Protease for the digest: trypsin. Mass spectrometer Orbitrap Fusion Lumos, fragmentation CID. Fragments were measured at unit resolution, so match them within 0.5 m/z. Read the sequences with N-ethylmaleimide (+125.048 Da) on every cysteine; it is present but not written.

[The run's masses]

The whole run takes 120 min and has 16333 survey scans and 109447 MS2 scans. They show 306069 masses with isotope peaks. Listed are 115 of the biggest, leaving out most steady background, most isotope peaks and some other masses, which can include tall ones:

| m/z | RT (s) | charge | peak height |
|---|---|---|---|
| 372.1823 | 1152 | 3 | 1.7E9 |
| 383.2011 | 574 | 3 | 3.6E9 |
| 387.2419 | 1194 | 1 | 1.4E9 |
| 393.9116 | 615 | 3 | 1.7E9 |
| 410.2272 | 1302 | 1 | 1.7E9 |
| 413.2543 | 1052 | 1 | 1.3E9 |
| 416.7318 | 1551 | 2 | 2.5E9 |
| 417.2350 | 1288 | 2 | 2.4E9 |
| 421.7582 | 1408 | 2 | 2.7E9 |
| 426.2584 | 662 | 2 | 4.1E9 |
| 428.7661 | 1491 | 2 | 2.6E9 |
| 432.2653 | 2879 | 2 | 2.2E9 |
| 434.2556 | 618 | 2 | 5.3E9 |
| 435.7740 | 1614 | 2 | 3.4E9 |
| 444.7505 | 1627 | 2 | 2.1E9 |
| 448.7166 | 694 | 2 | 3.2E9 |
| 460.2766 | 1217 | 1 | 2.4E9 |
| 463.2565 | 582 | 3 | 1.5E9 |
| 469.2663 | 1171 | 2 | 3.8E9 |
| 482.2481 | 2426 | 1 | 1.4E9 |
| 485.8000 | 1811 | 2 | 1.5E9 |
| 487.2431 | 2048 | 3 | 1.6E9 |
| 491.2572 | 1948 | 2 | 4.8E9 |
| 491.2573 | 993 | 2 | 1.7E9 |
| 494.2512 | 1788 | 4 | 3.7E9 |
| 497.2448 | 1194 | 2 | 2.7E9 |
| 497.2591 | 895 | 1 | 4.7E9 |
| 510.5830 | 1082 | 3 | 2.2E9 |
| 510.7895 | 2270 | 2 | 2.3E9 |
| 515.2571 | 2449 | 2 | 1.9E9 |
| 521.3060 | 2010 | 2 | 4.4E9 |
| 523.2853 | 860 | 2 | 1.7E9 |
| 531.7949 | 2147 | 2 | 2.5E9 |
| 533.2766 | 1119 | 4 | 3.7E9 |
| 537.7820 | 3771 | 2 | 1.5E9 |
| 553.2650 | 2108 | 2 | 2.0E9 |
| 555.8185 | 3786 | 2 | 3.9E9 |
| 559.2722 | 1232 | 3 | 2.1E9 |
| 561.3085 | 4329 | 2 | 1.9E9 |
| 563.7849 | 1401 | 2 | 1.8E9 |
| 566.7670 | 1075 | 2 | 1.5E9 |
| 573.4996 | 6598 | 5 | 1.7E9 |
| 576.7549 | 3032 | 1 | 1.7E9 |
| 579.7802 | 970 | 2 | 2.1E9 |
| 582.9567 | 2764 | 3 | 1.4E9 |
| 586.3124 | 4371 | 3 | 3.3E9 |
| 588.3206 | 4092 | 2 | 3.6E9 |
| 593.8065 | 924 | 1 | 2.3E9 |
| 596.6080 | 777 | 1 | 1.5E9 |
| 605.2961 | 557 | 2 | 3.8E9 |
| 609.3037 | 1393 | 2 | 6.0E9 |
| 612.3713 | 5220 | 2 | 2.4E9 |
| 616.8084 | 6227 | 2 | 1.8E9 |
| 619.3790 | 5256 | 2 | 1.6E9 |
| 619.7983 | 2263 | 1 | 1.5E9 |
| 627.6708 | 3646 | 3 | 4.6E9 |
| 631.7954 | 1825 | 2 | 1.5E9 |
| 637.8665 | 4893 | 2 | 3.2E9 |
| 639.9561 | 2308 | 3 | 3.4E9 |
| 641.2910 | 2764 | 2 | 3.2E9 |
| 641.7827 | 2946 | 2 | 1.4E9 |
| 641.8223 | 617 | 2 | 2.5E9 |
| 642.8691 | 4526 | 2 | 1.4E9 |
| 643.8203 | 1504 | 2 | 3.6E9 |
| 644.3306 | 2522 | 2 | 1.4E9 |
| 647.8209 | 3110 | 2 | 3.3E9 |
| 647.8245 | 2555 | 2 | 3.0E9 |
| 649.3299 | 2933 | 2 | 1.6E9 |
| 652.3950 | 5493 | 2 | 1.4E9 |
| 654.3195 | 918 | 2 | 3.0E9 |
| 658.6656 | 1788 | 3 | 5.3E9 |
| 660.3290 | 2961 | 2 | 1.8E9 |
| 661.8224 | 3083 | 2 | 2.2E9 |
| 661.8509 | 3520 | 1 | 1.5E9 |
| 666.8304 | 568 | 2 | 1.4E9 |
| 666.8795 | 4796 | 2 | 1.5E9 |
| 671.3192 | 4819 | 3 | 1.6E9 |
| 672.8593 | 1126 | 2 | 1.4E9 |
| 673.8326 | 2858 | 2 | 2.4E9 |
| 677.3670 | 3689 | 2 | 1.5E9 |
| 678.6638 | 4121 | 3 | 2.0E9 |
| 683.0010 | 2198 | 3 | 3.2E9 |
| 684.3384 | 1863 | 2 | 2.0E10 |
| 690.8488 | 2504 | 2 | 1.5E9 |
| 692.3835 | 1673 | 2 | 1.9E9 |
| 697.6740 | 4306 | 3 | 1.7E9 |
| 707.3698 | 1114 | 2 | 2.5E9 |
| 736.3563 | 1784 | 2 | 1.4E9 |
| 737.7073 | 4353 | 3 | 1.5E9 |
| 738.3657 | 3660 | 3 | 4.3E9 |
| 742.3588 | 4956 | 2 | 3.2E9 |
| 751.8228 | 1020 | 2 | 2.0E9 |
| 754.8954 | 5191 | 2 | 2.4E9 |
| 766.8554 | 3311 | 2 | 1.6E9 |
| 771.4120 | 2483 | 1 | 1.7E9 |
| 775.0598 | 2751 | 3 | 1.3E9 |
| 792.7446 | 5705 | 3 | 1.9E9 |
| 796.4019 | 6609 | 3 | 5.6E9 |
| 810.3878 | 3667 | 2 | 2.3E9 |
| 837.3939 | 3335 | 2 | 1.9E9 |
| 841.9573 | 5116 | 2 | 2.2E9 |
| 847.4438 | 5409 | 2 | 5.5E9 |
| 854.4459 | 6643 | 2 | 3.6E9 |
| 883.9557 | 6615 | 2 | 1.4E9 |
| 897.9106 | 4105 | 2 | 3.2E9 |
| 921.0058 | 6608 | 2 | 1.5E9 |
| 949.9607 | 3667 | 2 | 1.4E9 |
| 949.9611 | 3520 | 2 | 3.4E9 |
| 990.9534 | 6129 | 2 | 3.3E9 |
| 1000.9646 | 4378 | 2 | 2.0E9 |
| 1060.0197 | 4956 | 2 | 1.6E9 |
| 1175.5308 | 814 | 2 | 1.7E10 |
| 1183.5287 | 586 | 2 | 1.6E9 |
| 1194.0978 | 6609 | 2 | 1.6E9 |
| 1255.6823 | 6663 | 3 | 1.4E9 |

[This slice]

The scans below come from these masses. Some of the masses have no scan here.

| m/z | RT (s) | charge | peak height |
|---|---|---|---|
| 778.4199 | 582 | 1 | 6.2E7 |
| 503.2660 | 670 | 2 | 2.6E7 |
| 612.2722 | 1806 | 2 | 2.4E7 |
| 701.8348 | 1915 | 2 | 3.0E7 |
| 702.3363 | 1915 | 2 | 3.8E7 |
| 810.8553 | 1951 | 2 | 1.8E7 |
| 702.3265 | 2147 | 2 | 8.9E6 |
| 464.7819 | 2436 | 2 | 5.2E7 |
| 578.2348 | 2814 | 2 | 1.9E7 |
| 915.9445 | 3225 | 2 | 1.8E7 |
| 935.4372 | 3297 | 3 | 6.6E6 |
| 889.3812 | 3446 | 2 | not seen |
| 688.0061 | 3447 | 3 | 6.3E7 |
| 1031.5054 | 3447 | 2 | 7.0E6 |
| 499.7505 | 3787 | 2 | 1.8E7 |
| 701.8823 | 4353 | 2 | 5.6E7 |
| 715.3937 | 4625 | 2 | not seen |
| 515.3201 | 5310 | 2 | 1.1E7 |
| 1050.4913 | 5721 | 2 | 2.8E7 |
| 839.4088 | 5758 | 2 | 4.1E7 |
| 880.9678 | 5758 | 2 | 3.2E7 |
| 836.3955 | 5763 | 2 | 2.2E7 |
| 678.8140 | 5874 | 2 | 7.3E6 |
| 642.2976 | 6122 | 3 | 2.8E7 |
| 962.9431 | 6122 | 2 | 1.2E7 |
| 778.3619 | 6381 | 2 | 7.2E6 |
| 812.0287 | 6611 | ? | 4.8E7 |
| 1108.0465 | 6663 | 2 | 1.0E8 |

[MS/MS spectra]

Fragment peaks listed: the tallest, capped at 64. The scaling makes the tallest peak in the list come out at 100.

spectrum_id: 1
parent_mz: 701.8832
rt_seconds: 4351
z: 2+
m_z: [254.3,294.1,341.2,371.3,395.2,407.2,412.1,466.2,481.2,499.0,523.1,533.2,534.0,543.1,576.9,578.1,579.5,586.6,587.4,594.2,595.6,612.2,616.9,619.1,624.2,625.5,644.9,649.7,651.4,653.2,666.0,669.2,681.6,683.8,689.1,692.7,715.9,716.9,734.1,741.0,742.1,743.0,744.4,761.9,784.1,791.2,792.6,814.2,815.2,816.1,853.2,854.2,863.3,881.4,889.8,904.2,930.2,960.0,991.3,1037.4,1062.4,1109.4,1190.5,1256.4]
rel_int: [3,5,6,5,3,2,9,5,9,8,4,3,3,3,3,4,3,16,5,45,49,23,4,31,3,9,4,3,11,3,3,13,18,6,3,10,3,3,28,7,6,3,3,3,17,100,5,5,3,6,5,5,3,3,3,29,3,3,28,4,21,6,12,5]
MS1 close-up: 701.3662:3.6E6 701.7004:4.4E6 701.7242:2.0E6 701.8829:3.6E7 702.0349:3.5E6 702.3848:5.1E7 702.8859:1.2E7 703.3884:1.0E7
Fragment ions: 294.1 = y2+; 407.2 = y3+; 619.1 = y5+; 734.1 = y6+; 791.2 = y7+; 904.2 = y8+; 991.3 = y9+; 1062.4 = y10+; 1190.5 = y11+; 595.6 = y11++; 341.2 = b3+; 412.1 = b4+; 499.0 = b5+; 612.2 = b6+; 669.2 = b7+; 784.1 = b8+; 881.4 = b9+; 1109.4 = b11+; 1256.4 = b12+; 586.6 = y11-H2O++; 395.2 = b4-NH3+; 481.2 = b5-H2O+; 594.2 = b6-H2O+; 651.4 = b7-H2O+; 863.3 = b9-H2O+; 692.7 = precursor-H2O++
Peptide: IVQASIGDPDLFK
Posterior probability: 0.99

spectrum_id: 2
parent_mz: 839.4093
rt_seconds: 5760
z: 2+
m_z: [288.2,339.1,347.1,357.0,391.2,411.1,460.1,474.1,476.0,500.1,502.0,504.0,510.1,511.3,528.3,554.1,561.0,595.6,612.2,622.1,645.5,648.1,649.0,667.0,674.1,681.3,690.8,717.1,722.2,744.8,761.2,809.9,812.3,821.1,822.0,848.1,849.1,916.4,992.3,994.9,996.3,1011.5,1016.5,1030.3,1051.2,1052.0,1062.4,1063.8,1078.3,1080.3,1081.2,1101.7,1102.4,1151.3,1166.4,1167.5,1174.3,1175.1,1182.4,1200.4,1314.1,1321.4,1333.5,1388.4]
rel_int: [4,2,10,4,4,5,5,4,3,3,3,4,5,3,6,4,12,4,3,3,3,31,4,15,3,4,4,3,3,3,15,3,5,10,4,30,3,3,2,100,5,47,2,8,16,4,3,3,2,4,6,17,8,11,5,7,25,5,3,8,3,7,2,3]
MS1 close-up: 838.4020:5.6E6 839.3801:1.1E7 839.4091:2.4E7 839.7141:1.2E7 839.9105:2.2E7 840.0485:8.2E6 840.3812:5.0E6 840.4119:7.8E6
Fragment ions: 347.1 = y3+; 460.1 = y4+; 561.0 = y5+; 648.1 = y6+; 761.2 = y7+; 848.1 = y8+; 1011.5 = y9+; 1174.3 = y10+; 1321.4 = y11+; 357.0 = b4+; 504.0 = b5+; 667.0 = b6+; 1030.3 = b9+; 1388.4 = b13+; 339.1 = b4-H2O+; 812.3 = b7-H2O+; 1200.4 = b11-H2O+; 476.0 = a5+; 849.1 = y8+ iso1
Peptide: IGADFYYSLSTLGDR
Posterior probability: 0.99

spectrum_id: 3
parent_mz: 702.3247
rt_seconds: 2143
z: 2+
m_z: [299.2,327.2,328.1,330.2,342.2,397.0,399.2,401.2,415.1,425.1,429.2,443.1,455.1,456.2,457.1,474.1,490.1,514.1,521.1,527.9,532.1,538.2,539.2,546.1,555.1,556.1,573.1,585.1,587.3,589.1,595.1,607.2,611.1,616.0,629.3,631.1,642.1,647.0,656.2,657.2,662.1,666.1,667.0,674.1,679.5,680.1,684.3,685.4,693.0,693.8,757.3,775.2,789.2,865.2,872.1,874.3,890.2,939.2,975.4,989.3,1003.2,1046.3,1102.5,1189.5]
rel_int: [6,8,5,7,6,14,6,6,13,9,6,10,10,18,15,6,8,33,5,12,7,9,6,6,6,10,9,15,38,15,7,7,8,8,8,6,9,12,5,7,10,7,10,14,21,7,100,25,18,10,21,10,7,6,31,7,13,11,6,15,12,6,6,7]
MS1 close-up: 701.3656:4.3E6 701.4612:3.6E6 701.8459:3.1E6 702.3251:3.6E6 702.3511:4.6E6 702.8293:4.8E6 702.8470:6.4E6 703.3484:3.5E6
Fragment ions: 514.1 = y4+; 585.1 = y5+; 642.1 = y6+; 757.3 = y7+; 872.1 = y8+; 1003.2 = y9+; 1189.5 = y11+; 595.1 = y11++; 532.1 = b5+; 647.0 = b6+; 890.2 = b9+; 693.0 = precursor-H2O++
Peptide: LTDAMDN[+0.9840]GAPLER
Posterior probability: 0.98

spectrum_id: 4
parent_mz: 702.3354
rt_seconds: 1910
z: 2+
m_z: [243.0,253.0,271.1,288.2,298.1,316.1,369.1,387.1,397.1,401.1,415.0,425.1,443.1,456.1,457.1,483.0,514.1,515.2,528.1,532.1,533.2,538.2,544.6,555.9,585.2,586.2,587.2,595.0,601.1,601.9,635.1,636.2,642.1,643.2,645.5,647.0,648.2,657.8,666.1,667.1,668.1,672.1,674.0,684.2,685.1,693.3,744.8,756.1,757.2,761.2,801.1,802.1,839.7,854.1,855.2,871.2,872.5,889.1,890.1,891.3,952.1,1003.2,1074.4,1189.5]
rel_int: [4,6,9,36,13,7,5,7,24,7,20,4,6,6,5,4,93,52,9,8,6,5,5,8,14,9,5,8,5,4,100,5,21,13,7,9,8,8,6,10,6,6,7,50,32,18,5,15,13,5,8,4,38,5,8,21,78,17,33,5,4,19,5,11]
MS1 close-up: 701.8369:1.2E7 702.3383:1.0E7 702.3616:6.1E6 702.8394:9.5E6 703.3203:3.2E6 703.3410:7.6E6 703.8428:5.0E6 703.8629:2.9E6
Fragment ions: 514.1 = y4+; 585.2 = y5+; 642.1 = y6+; 756.1 = y7+; 871.2 = y8+; 401.1 = b4+; 532.1 = b5+; 647.0 = b6+; 761.2 = b7+; 889.1 = b9+; 854.1 = y8-NH3+; 528.1 = y10-H2O++; 801.1 = b8-NH3+; 802.1 = b8-NH3+ iso1
Peptide: LTDAMDNGAPLER via the M+1 peak
Posterior probability: 0.50
Close rivals: LTDAMDN[+0.9840]GAPLER [0.45]
Deamidation and a 13C precursor both add about 1 Da.

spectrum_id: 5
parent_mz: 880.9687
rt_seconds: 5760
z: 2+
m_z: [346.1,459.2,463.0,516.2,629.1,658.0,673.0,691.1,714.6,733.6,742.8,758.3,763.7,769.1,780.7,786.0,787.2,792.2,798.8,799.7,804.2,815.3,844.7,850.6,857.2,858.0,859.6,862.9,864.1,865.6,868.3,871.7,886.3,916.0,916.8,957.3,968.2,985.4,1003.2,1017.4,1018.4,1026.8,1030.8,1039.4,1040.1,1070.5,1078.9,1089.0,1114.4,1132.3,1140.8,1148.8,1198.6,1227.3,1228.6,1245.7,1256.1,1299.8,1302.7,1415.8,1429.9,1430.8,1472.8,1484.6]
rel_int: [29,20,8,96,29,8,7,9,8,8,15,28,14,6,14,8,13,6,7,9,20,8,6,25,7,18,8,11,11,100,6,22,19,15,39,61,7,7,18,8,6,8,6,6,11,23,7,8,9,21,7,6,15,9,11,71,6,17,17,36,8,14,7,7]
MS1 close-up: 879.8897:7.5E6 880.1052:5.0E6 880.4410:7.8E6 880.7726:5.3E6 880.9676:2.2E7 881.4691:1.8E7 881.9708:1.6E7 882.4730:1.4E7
Fragment ions: 346.1 = y3+; 459.2 = y4+; 516.2 = y5+; 629.1 = y6+; 758.3 = y7+; 886.3 = y8+; 957.3 = y9+; 1070.5 = y10+; 1198.6 = y11+; 1299.8 = y12+; 1484.6 = y14+; 742.8 = y14++; 799.7 = y15++; 691.1 = b6+; 804.2 = b7+; 1003.2 = b9+; 1132.3 = b10+; 1245.7 = b11+; 1302.7 = b12+; 1415.8 = b13+; 1472.8 = b14+; 868.3 = y8-H2O+; 787.2 = b7-NH3+; 857.2 = b8-H2O+; 985.4 = b9-H2O+; 1114.4 = b10-H2O+; 1228.6 = b11-NH3+; 871.7 = precursor-H2O++
Peptide: YINATQIAQEIGLGNR
Posterior probability: 0.99

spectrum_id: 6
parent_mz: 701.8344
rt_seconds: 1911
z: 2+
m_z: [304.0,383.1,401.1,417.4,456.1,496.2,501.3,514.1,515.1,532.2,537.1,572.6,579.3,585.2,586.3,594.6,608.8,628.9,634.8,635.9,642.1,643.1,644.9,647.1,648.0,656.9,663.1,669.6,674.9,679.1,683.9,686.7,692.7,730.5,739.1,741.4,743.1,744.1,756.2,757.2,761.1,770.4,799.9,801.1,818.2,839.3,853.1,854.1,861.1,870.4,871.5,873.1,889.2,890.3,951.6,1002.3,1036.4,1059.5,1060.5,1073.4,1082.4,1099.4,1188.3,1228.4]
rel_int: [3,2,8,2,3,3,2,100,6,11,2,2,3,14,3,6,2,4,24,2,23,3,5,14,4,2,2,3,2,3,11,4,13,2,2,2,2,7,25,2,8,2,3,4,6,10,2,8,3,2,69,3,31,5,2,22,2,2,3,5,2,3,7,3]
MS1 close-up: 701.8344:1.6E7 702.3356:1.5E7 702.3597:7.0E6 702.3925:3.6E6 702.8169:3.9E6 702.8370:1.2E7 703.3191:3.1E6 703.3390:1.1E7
Compared with scan 3, the neutral mass is about 0.98 Da lighter. Shared peaks include that scan's b5+, b6+, y5+ and y6+.
Fragment ions: 304.0 = y2+; 585.2 = y5+; 642.1 = y6+; 756.2 = y7+; 1002.3 = y9+; 1073.4 = y10+; 537.1 = y10++; 1188.3 = y11+; 594.6 = y11++; 401.1 = b4+; 532.2 = b5+; 647.1 = b6+; 761.1 = b7+; 818.2 = b8+; 889.2 = b9+; 1099.4 = b11+; 1228.4 = b12+; 496.2 = y4-H2O+; 743.1 = b7-H2O+; 744.1 = b7-NH3+; 801.1 = b8-NH3+; 514.1 = y4+ or b5-H2O+; 692.7 = precursor-H2O++; 586.3 = y5+ iso1; 643.1 = y6+ iso1; 648.0 = b6+ iso1; 757.2 = y7+ iso1; 890.3 = b9+ iso1
Peptide: LTDAMDNGAPLER
Posterior probability: 0.99

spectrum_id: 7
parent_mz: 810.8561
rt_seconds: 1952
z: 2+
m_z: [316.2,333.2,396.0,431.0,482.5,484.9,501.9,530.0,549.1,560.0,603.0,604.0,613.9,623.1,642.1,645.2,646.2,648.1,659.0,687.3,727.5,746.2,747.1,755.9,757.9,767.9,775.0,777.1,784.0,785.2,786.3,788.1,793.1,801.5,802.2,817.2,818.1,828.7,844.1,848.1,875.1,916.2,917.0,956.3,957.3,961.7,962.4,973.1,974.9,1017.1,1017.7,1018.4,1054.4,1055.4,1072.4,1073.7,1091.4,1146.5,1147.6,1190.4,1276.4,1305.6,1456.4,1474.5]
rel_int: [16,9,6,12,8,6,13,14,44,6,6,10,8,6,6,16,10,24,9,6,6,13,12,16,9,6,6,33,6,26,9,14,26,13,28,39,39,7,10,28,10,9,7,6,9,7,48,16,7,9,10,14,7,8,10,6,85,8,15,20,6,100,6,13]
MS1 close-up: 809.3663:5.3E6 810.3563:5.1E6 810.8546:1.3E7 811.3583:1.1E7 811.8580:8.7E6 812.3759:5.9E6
Fragment ions: 333.2 = y3+; 549.1 = y5+; 648.1 = y6+; 777.1 = y7+; 848.1 = y8+; 962.4 = y9+; 1091.4 = y10+; 1190.4 = y11+; 1305.6 = y12+; 316.2 = b2+; 431.0 = b3+; 530.0 = b4+; 659.0 = b5+; 844.1 = b7+; 973.1 = b8+; 1072.4 = b9+; 1474.5 = b13+; 642.1 = b5-NH3+; 956.3 = b8-NH3+; 1054.4 = b9-H2O+; 1055.4 = b9-NH3+; 1456.4 = b13-H2O+; 501.9 = a4+
Peptide: WEDVENAEVSEADK
Posterior probability: 0.99

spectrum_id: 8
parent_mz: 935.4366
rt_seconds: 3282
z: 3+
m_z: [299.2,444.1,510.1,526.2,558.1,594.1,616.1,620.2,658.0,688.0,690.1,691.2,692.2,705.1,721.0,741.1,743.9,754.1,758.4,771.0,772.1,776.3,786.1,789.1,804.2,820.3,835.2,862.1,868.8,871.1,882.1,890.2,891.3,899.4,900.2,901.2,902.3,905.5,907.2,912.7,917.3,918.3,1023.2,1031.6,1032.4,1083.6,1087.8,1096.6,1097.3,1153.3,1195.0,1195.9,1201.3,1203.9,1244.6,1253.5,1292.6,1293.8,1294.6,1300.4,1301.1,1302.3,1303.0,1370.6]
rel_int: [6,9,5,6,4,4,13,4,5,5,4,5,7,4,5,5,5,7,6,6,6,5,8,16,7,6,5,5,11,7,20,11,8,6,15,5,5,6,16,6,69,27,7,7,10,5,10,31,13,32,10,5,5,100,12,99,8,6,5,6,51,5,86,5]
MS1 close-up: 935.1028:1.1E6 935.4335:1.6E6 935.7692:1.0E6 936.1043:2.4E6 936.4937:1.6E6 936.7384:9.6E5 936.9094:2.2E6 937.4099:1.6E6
Fragment ions: no assignments
Peptide: not identified

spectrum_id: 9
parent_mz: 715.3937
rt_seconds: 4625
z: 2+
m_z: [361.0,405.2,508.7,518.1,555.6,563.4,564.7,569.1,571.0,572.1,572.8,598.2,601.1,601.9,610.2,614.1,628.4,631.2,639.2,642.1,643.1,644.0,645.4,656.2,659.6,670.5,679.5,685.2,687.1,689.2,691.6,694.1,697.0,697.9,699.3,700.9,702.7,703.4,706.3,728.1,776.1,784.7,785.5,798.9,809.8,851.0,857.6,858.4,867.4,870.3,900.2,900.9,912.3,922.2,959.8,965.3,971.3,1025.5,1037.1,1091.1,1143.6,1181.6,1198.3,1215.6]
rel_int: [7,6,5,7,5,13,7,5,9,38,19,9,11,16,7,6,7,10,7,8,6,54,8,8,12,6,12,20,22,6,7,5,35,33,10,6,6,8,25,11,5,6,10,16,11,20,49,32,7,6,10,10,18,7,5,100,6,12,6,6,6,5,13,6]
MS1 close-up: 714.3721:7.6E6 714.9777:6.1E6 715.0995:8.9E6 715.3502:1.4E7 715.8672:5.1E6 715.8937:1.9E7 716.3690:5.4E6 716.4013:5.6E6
Fragment ions: 361.0 = y3+; 571.0 = y5+; 685.2 = y7+; 912.3 = y9+; 1025.5 = y10+; 598.2 = y12++; 405.2 = b4+; 518.1 = b5+; 631.2 = b6+; 1198.3 = b12+; 610.2 = y6-H2O+; 1181.6 = b12-NH3+; 706.3 = precursor-H2O++
Peptide: AYGLILNGGPLEGR
Posterior probability: 0.99

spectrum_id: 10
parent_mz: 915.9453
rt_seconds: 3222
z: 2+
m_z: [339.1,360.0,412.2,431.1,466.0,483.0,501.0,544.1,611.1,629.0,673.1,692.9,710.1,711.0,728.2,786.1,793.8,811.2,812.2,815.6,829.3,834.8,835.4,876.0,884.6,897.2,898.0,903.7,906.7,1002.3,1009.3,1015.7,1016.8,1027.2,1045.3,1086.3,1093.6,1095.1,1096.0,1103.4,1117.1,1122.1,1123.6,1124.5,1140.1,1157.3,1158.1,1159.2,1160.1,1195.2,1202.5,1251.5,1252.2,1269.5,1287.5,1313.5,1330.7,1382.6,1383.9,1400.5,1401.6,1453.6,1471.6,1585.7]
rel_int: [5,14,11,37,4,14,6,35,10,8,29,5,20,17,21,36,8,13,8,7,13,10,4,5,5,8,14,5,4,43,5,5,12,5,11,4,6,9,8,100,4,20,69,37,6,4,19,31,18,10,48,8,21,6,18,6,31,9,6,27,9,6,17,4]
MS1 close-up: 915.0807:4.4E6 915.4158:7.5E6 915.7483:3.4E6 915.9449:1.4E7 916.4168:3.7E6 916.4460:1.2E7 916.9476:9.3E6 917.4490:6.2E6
Fragment ions: 360.0 = y3+; 431.1 = y4+; 544.1 = y5+; 673.1 = y6+; 786.1 = y7+; 1002.3 = y9+; 1103.4 = y10+; 1202.5 = y11+; 1330.7 = y12+; 501.0 = b5+; 629.0 = b6+; 728.2 = b7+; 829.3 = b8+; 1045.3 = b10+; 1287.5 = b12+; 1400.5 = b13+; 1471.6 = b14+; 1585.7 = b15+; 1086.3 = y10-NH3+; 1313.5 = y12-NH3+; 483.0 = b5-H2O+; 611.1 = b6-H2O+; 710.1 = b7-H2O+; 811.2 = b8-H2O+; 1027.2 = b10-H2O+; 1269.5 = b12-H2O+; 1382.6 = b13-H2O+; 1453.6 = b14-H2O+; 906.7 = precursor-H2O++
Peptide: EANDAQVTSELEIANAR
Posterior probability: 0.99

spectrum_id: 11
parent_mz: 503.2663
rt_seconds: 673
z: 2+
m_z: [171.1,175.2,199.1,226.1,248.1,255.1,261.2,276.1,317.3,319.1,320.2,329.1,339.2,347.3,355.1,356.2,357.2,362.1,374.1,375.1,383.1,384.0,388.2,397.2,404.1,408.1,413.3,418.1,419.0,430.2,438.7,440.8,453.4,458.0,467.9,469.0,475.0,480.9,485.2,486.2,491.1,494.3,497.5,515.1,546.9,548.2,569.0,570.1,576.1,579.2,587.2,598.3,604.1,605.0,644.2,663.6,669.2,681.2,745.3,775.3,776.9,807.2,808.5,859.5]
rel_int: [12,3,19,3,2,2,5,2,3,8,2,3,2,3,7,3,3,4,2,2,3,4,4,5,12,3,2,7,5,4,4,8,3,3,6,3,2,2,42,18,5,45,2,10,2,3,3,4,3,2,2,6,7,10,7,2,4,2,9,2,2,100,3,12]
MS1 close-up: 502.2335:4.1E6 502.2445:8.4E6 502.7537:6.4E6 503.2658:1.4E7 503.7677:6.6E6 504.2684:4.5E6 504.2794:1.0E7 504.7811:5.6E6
Fragment ions: 276.1 = y2+; 418.1 = y4+; 515.1 = y5+; 644.2 = y6+; 807.2 = y7+; 404.1 = y7++; 199.1 = b2+; 362.1 = b3+; 491.1 = b4+; 329.1 = y3-H2O+; 570.1 = b5-H2O+; 171.1 = a2+; 494.3 = precursor-H2O++
Peptide: VVYEPAAEK
Posterior probability: 0.99

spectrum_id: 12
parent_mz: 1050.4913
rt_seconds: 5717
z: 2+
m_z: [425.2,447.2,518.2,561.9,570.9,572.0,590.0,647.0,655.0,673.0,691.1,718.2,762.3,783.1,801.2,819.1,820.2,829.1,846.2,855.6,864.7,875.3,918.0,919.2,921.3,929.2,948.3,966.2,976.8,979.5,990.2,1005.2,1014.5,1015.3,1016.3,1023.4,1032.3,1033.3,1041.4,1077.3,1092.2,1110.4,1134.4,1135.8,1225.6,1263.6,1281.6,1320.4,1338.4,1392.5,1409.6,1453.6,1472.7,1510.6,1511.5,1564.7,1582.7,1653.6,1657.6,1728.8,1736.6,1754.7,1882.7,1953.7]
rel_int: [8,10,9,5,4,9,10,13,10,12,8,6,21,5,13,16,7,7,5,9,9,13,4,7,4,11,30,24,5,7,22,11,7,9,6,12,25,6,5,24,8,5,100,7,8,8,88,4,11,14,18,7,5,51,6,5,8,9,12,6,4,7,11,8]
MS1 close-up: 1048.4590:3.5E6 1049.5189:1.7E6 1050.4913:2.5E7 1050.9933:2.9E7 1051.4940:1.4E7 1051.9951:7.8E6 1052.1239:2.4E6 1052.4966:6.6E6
Fragment ions: 447.2 = y4+; 518.2 = y5+; 647.0 = y6+; 762.3 = y7+; 875.3 = y8+; 990.2 = y9+; 1077.3 = y10+; 1134.4 = y11+; 1281.6 = y12+; 1409.6 = y13+; 1510.6 = y14+; 1657.6 = y15+; 829.1 = y15++; 1728.8 = y16+; 864.7 = y16++; 929.2 = y17++; 590.0 = b5+; 691.1 = b6+; 819.1 = b7+; 966.2 = b8+; 1023.4 = b9+; 1110.4 = b10+; 1225.6 = b11+; 1338.4 = b12+; 1453.6 = b13+; 1582.7 = b14+; 1653.6 = b15+; 1754.7 = b16+; 1882.7 = b17+; 1263.6 = y12-H2O+; 1392.5 = y13-NH3+; 976.8 = y18-H2O++; 425.2 = b4-H2O+; 572.0 = b5-H2O+; 673.0 = b6-H2O+; 801.2 = b7-H2O+; 948.3 = b8-H2O+; 1005.2 = b9-H2O+; 1092.2 = b10-H2O+; 1320.4 = b12-H2O+; 1564.7 = b14-H2O+; 1736.6 = b16-H2O+; 1041.4 = precursor-H2O++; 820.2 = b7+ iso1; 1511.5 = y14+ iso1
Peptide: ELEAFTQFGSDLDEATQAK
Posterior probability: 0.99

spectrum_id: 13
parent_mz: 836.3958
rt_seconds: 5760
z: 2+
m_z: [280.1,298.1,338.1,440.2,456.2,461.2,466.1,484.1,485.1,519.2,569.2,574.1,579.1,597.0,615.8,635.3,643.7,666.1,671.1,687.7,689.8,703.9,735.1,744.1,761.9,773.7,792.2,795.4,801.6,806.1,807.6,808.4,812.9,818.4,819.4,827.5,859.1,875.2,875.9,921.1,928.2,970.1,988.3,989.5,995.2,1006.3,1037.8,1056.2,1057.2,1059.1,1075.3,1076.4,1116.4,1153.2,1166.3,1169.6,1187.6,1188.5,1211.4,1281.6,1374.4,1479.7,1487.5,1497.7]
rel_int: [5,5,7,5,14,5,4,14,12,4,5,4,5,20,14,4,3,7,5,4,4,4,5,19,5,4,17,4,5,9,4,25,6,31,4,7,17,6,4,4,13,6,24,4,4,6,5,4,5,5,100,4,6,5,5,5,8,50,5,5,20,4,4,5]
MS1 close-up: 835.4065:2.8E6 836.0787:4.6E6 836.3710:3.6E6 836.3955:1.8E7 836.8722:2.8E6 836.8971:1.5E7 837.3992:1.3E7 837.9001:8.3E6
Fragment ions: 338.1 = y2+; 615.8 = y4+; 744.1 = y5+; 859.1 = y6+; 988.3 = y7+; 1075.3 = y8+; 1188.5 = y9+; 1374.4 = y10+; 687.7 = y10++; 1487.5 = y11+; 298.1 = b3+; 484.1 = b4+; 597.0 = b5+; 928.2 = b8+; 1056.2 = b9+; 1187.6 = b10+; 1497.7 = b12+; 970.1 = y7-H2O+; 1057.2 = y8-H2O+; 280.1 = b3-H2O+; 466.1 = b4-H2O+; 579.1 = b5-H2O+; 666.1 = b6-H2O+; 795.4 = b7-H2O+; 456.2 = a4+; 569.2 = a5+; 1076.4 = y8+ iso1
Peptide: PSLWISEDQMFYR
Posterior probability: 0.99

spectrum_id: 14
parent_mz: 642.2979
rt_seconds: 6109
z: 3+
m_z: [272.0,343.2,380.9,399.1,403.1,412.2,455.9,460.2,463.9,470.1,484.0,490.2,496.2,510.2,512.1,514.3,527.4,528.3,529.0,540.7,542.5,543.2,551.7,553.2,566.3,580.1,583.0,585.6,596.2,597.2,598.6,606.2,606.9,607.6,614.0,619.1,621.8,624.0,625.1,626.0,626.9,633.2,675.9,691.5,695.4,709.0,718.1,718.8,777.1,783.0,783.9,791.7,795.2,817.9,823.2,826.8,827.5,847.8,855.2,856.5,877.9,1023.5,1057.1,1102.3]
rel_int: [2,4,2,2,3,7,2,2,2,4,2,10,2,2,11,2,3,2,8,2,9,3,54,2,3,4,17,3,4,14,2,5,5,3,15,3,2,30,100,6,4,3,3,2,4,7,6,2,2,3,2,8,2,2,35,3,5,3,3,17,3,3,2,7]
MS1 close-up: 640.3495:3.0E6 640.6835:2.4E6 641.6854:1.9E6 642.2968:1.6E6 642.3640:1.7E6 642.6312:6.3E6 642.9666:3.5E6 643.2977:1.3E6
Fragment ions: 272.0 = y2+; 343.2 = y3+; 490.2 = y4+; 551.7 = y8++; 695.4 = y10++; 823.2 = b6+; 625.1 = b9++; 827.5 = b12++
Peptide: RTDYTWPCTWFAPR
Posterior probability: 0.99

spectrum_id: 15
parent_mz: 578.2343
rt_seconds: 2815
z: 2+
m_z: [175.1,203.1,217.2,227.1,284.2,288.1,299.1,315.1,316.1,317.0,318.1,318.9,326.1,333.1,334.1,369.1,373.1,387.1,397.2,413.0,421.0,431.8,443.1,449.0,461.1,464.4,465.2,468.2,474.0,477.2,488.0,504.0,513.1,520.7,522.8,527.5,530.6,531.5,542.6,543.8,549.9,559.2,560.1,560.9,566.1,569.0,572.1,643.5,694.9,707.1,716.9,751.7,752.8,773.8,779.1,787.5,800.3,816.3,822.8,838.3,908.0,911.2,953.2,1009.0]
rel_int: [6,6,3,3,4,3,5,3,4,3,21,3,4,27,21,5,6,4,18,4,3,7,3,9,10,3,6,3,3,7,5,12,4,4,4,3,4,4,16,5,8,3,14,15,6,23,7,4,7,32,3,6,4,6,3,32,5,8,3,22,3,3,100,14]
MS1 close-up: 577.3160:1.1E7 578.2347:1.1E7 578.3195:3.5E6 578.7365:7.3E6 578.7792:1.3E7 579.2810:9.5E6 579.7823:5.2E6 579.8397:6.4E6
Fragment ions: 333.1 = y2+; 461.1 = y3+; 707.1 = y5+; 838.3 = y6+; 953.2 = y7+; 542.6 = y8++; 203.1 = b2+; 318.1 = b3+; 449.0 = b4+; 1009.0 = b8+; 315.1 = y2-H2O+; 316.1 = y2-NH3+; 443.1 = y3-H2O+; 559.2 = y4-NH3+; 175.1 = a2+; 569.0 = precursor-H2O++
Peptide: AMDMMDQWK
Posterior probability: 0.99

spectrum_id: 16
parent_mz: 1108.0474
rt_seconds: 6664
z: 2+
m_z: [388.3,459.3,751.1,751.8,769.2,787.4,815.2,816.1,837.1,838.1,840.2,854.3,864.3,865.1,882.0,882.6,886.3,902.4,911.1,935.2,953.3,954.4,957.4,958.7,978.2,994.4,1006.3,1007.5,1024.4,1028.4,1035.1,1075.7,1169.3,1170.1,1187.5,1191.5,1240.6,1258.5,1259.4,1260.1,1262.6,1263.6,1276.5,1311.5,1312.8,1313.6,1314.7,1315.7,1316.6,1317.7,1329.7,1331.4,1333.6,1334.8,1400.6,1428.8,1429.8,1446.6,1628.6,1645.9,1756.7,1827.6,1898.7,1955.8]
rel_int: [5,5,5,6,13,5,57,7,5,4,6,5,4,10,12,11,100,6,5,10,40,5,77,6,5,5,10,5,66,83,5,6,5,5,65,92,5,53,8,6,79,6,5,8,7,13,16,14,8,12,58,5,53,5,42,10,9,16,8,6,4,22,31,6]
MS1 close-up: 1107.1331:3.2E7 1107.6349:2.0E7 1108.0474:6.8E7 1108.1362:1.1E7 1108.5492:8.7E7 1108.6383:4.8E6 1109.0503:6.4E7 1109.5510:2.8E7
Fragment ions: 388.3 = y4+; 459.3 = y5+; 815.2 = y7+; 886.3 = y8+; 957.4 = y9+; 1028.4 = y10+; 1191.5 = y11+; 1262.6 = y12+; 1333.6 = y13+; 1446.6 = y14+; 994.4 = y18++; 769.2 = b6+; 953.3 = b8+; 1024.4 = b9+; 1187.5 = b10+; 1258.5 = b11+; 1329.7 = b12+; 1400.6 = b13+; 1628.6 = b14+; 1756.7 = b15+; 1827.6 = b16+; 1898.7 = b17+; 1955.8 = b18+; 864.3 = b7-H2O+; 935.2 = b8-H2O+; 1006.3 = b9-H2O+; 1240.6 = b11-H2O+; 1311.5 = b12-H2O+; 854.3 = a7+; 816.1 = y7+ iso1; 954.4 = b8+ iso1; 1259.4 = b11+ iso1; 1263.6 = y12+ iso1
Peptide: DILCQALAAYAAACQAAGIK
Posterior probability: 0.99

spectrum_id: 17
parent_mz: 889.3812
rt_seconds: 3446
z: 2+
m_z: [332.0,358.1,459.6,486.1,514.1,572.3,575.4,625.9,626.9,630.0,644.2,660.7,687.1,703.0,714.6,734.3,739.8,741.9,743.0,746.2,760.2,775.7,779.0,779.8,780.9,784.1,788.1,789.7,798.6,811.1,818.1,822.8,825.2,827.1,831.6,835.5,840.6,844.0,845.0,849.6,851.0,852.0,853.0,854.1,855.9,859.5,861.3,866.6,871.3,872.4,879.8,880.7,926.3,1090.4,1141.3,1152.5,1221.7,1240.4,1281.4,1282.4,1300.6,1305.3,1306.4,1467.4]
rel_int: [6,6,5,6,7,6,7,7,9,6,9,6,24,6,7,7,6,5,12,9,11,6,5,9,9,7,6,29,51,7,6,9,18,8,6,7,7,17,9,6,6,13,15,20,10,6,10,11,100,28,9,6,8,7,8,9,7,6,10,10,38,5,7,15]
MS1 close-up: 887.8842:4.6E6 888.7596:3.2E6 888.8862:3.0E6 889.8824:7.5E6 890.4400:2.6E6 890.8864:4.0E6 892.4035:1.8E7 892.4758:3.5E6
Fragment ions: 625.9 = y5+; 852.0 = y7+; 1090.4 = y9+; 1300.6 = y11+; 831.6 = y14++; 825.2 = b7+; 926.3 = b8+; 1152.5 = b10+; 1281.4 = b11+; 1467.4 = b13+; 798.6 = b14++; 1282.4 = y11-H2O+; 822.8 = y14-H2O++; 332.0 = b3-H2O+
Peptide: DSFQPIHTPEEGEEY
Posterior probability: 0.99

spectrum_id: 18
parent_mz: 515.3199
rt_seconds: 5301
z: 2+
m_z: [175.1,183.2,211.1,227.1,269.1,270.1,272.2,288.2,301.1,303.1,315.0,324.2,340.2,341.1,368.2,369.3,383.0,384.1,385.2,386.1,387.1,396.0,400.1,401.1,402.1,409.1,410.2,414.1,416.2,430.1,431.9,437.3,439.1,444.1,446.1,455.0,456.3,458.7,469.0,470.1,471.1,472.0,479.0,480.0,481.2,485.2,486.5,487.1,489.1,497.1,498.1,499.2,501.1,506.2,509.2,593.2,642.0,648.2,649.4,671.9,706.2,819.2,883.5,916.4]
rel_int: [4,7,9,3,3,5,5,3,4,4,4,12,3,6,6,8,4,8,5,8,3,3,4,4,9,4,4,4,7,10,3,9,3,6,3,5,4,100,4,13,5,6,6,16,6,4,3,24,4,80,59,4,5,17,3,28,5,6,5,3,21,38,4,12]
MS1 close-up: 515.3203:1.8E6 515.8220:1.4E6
Fragment ions: no assignments
Peptide: unassigned

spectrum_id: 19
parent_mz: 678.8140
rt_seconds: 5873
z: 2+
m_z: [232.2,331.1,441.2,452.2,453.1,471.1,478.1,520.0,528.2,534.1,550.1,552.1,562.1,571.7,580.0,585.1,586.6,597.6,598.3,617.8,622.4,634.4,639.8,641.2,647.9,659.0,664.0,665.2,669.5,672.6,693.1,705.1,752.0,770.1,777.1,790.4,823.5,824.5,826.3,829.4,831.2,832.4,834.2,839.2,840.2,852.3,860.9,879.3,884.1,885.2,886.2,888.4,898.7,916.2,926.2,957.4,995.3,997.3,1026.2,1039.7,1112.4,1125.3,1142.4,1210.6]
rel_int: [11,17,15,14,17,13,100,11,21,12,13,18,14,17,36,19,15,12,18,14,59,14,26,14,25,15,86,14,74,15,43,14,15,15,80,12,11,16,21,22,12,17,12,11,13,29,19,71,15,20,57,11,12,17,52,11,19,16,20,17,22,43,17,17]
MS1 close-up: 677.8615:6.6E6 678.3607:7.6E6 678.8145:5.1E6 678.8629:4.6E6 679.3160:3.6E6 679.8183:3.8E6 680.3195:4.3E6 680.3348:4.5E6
Fragment ions: 331.1 = y3+; 478.1 = y4+; 664.0 = y5+; 777.1 = y6+; 997.3 = y8+; 1112.4 = y9+; 580.0 = b5+; 693.1 = b6+; 879.3 = b7+; 1026.2 = b8+; 1125.3 = b9+; 669.5 = precursor-H2O++; 665.2 = y5+ iso1
Peptide: DEDGYLWFVGR
Posterior probability: 0.99

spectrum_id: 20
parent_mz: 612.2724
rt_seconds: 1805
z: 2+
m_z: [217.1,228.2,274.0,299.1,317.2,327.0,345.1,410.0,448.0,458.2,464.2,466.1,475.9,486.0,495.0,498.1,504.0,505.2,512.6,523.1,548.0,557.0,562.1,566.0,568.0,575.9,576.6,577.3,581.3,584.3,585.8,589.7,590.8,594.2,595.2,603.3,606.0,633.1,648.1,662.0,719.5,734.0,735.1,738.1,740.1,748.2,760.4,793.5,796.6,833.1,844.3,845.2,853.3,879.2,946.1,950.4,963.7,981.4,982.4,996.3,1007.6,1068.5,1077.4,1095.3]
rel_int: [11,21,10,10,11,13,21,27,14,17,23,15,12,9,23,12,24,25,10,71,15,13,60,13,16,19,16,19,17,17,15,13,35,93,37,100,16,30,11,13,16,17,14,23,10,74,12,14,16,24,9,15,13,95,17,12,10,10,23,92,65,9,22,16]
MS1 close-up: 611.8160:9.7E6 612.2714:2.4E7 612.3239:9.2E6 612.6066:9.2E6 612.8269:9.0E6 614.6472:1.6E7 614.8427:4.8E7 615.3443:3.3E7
Fragment ions: 505.2 = y4+; 562.1 = y5+; 633.1 = y6+; 748.2 = y7+; 879.2 = y8+; 950.4 = y9+; 1007.6 = y10+; 504.0 = y10++; 274.0 = b3+; 345.1 = b4+; 475.9 = b5+; 590.8 = b6+; 662.0 = b7+; 833.1 = b9+; 1077.4 = b11+; 327.0 = b4-H2O+; 946.1 = b10-H2O+; 448.0 = a5+; 603.3 = precursor-H2O++
Peptide: TDGAMDAGNMLK
Posterior probability: 0.99

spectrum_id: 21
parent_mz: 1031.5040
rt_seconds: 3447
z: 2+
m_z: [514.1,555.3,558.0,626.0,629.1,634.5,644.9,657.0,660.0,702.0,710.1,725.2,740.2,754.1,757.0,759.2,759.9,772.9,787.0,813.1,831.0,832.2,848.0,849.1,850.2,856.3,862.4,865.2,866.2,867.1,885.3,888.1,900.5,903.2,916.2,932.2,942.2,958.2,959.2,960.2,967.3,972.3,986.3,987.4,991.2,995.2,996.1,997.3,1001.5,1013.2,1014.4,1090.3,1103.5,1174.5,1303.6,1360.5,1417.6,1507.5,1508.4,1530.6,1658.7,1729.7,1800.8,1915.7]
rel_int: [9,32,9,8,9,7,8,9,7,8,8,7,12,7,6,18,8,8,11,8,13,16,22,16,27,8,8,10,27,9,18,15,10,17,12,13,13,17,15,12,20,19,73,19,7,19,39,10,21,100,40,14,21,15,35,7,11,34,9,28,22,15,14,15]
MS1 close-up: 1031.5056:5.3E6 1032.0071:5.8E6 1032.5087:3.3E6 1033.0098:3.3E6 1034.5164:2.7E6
Fragment ions: 644.9 = y6+; 702.0 = y7+; 759.2 = y8+; 888.1 = y9+; 1090.3 = y11+; 1507.5 = y15+; 754.1 = y15++; 555.3 = b5+; 626.0 = b6+; 740.2 = b7+; 972.3 = b9+; 1103.5 = b10+; 1174.5 = b11+; 1303.6 = b12+; 1360.5 = b13+; 1417.6 = b14+; 1530.6 = b15+; 1658.7 = b16+; 1729.7 = b17+; 1800.8 = b18+; 1915.7 = b19+; 514.1 = y5-H2O+; 942.2 = y10-NH3+; 856.3 = b17-H2O++; 1508.4 = y15+ iso1
Peptide: LRIGDANTMMAEGGIQAADK
Posterior probability: 0.99

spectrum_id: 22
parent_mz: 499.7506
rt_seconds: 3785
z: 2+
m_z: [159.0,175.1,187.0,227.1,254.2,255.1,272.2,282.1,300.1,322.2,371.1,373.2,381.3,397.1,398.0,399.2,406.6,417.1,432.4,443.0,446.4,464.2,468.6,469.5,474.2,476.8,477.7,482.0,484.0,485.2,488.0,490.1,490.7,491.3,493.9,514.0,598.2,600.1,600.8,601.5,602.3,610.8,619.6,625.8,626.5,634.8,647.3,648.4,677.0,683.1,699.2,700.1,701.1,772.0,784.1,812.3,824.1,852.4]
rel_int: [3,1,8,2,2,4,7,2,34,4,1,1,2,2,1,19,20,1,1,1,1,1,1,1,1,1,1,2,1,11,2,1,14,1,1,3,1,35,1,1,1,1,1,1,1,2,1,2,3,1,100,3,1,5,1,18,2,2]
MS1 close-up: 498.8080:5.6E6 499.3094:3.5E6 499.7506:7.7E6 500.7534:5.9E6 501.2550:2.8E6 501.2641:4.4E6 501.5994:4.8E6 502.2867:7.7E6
Fragment ions: 322.2 = y2+; 485.2 = y3+; 600.1 = y4+; 699.2 = y5+; 812.3 = y6+; 406.6 = y6++; 187.0 = b2+; 300.1 = b3+; 399.2 = b4+; 514.0 = b5+; 677.0 = b6+; 824.1 = b7+; 159.0 = a2+; 272.2 = a3+; 490.7 = precursor-H2O++; 700.1 = y5+ iso1
Peptide: DAIVDYFR
Posterior probability: 0.99

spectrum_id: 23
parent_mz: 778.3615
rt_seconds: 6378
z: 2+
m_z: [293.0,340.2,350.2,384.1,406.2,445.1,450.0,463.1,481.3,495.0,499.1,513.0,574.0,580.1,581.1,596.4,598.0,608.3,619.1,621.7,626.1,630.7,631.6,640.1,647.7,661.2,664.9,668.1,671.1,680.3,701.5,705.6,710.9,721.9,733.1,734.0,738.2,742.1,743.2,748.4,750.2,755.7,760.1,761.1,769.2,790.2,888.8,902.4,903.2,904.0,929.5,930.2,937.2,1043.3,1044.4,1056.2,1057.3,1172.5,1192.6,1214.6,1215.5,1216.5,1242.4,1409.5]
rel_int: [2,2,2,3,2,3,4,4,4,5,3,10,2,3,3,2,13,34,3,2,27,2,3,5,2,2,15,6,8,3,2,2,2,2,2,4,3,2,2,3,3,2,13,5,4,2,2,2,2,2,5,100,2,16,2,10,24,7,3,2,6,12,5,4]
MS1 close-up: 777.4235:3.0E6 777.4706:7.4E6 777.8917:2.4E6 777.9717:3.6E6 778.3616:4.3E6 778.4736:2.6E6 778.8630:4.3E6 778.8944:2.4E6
Fragment ions: 619.1 = y4+; 734.0 = y5+; 930.2 = y7+; 1043.3 = y8+; 1172.5 = y9+; 384.1 = b3+; 513.0 = b4+; 626.1 = b5+; 937.2 = b8+; 1409.5 = b11+; 495.0 = b4-H2O+; 608.3 = b5-H2O+; 598.0 = a5+; 769.2 = precursor-H2O++; 1044.4 = y8+ iso1
Peptide: YGYEIPVDMLCK
Posterior probability: 0.99

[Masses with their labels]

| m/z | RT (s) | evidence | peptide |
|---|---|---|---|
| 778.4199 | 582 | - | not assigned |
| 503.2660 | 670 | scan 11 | VVYEPAAEK |
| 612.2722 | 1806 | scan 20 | TDGAMDAGNMLK |
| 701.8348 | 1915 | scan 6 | LTDAMDNGAPLER |
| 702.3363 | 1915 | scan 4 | LTDAMDNGAPLER via the M+1 peak (uncertain) |
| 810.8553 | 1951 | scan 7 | WEDVENAEVSEADK |
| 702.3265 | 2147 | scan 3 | LTDAMDN[+0.9840]GAPLER |
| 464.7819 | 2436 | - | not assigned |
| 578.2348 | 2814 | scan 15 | AMDMMDQWK |
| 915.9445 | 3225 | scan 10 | EANDAQVTSELEIANAR |
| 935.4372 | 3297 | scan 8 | not assigned |
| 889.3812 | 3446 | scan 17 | DSFQPIHTPEEGEEY |
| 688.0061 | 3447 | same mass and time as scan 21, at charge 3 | LRIGDANTMMAEGGIQAADK |
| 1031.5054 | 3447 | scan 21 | LRIGDANTMMAEGGIQAADK |
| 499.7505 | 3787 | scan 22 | DAIVDYFR |
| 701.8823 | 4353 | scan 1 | IVQASIGDPDLFK |
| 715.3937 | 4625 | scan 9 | AYGLILNGGPLEGR |
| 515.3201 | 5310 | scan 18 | not assigned |
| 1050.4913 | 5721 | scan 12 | ELEAFTQFGSDLDEATQAK |
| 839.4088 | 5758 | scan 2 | IGADFYYSLSTLGDR |
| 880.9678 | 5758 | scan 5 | YINATQIAQEIGLGNR |
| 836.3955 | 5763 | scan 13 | PSLWISEDQMFYR |
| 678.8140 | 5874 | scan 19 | DEDGYLWFVGR |
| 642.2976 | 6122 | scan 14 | RTDYTWPCTWFAPR |
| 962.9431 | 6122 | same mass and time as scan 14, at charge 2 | RTDYTWPCTWFAPR |
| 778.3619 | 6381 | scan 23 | YGYEIPVDMLCK |
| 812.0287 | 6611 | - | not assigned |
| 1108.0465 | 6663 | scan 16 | DILCQALAAYAAACQAAGIK |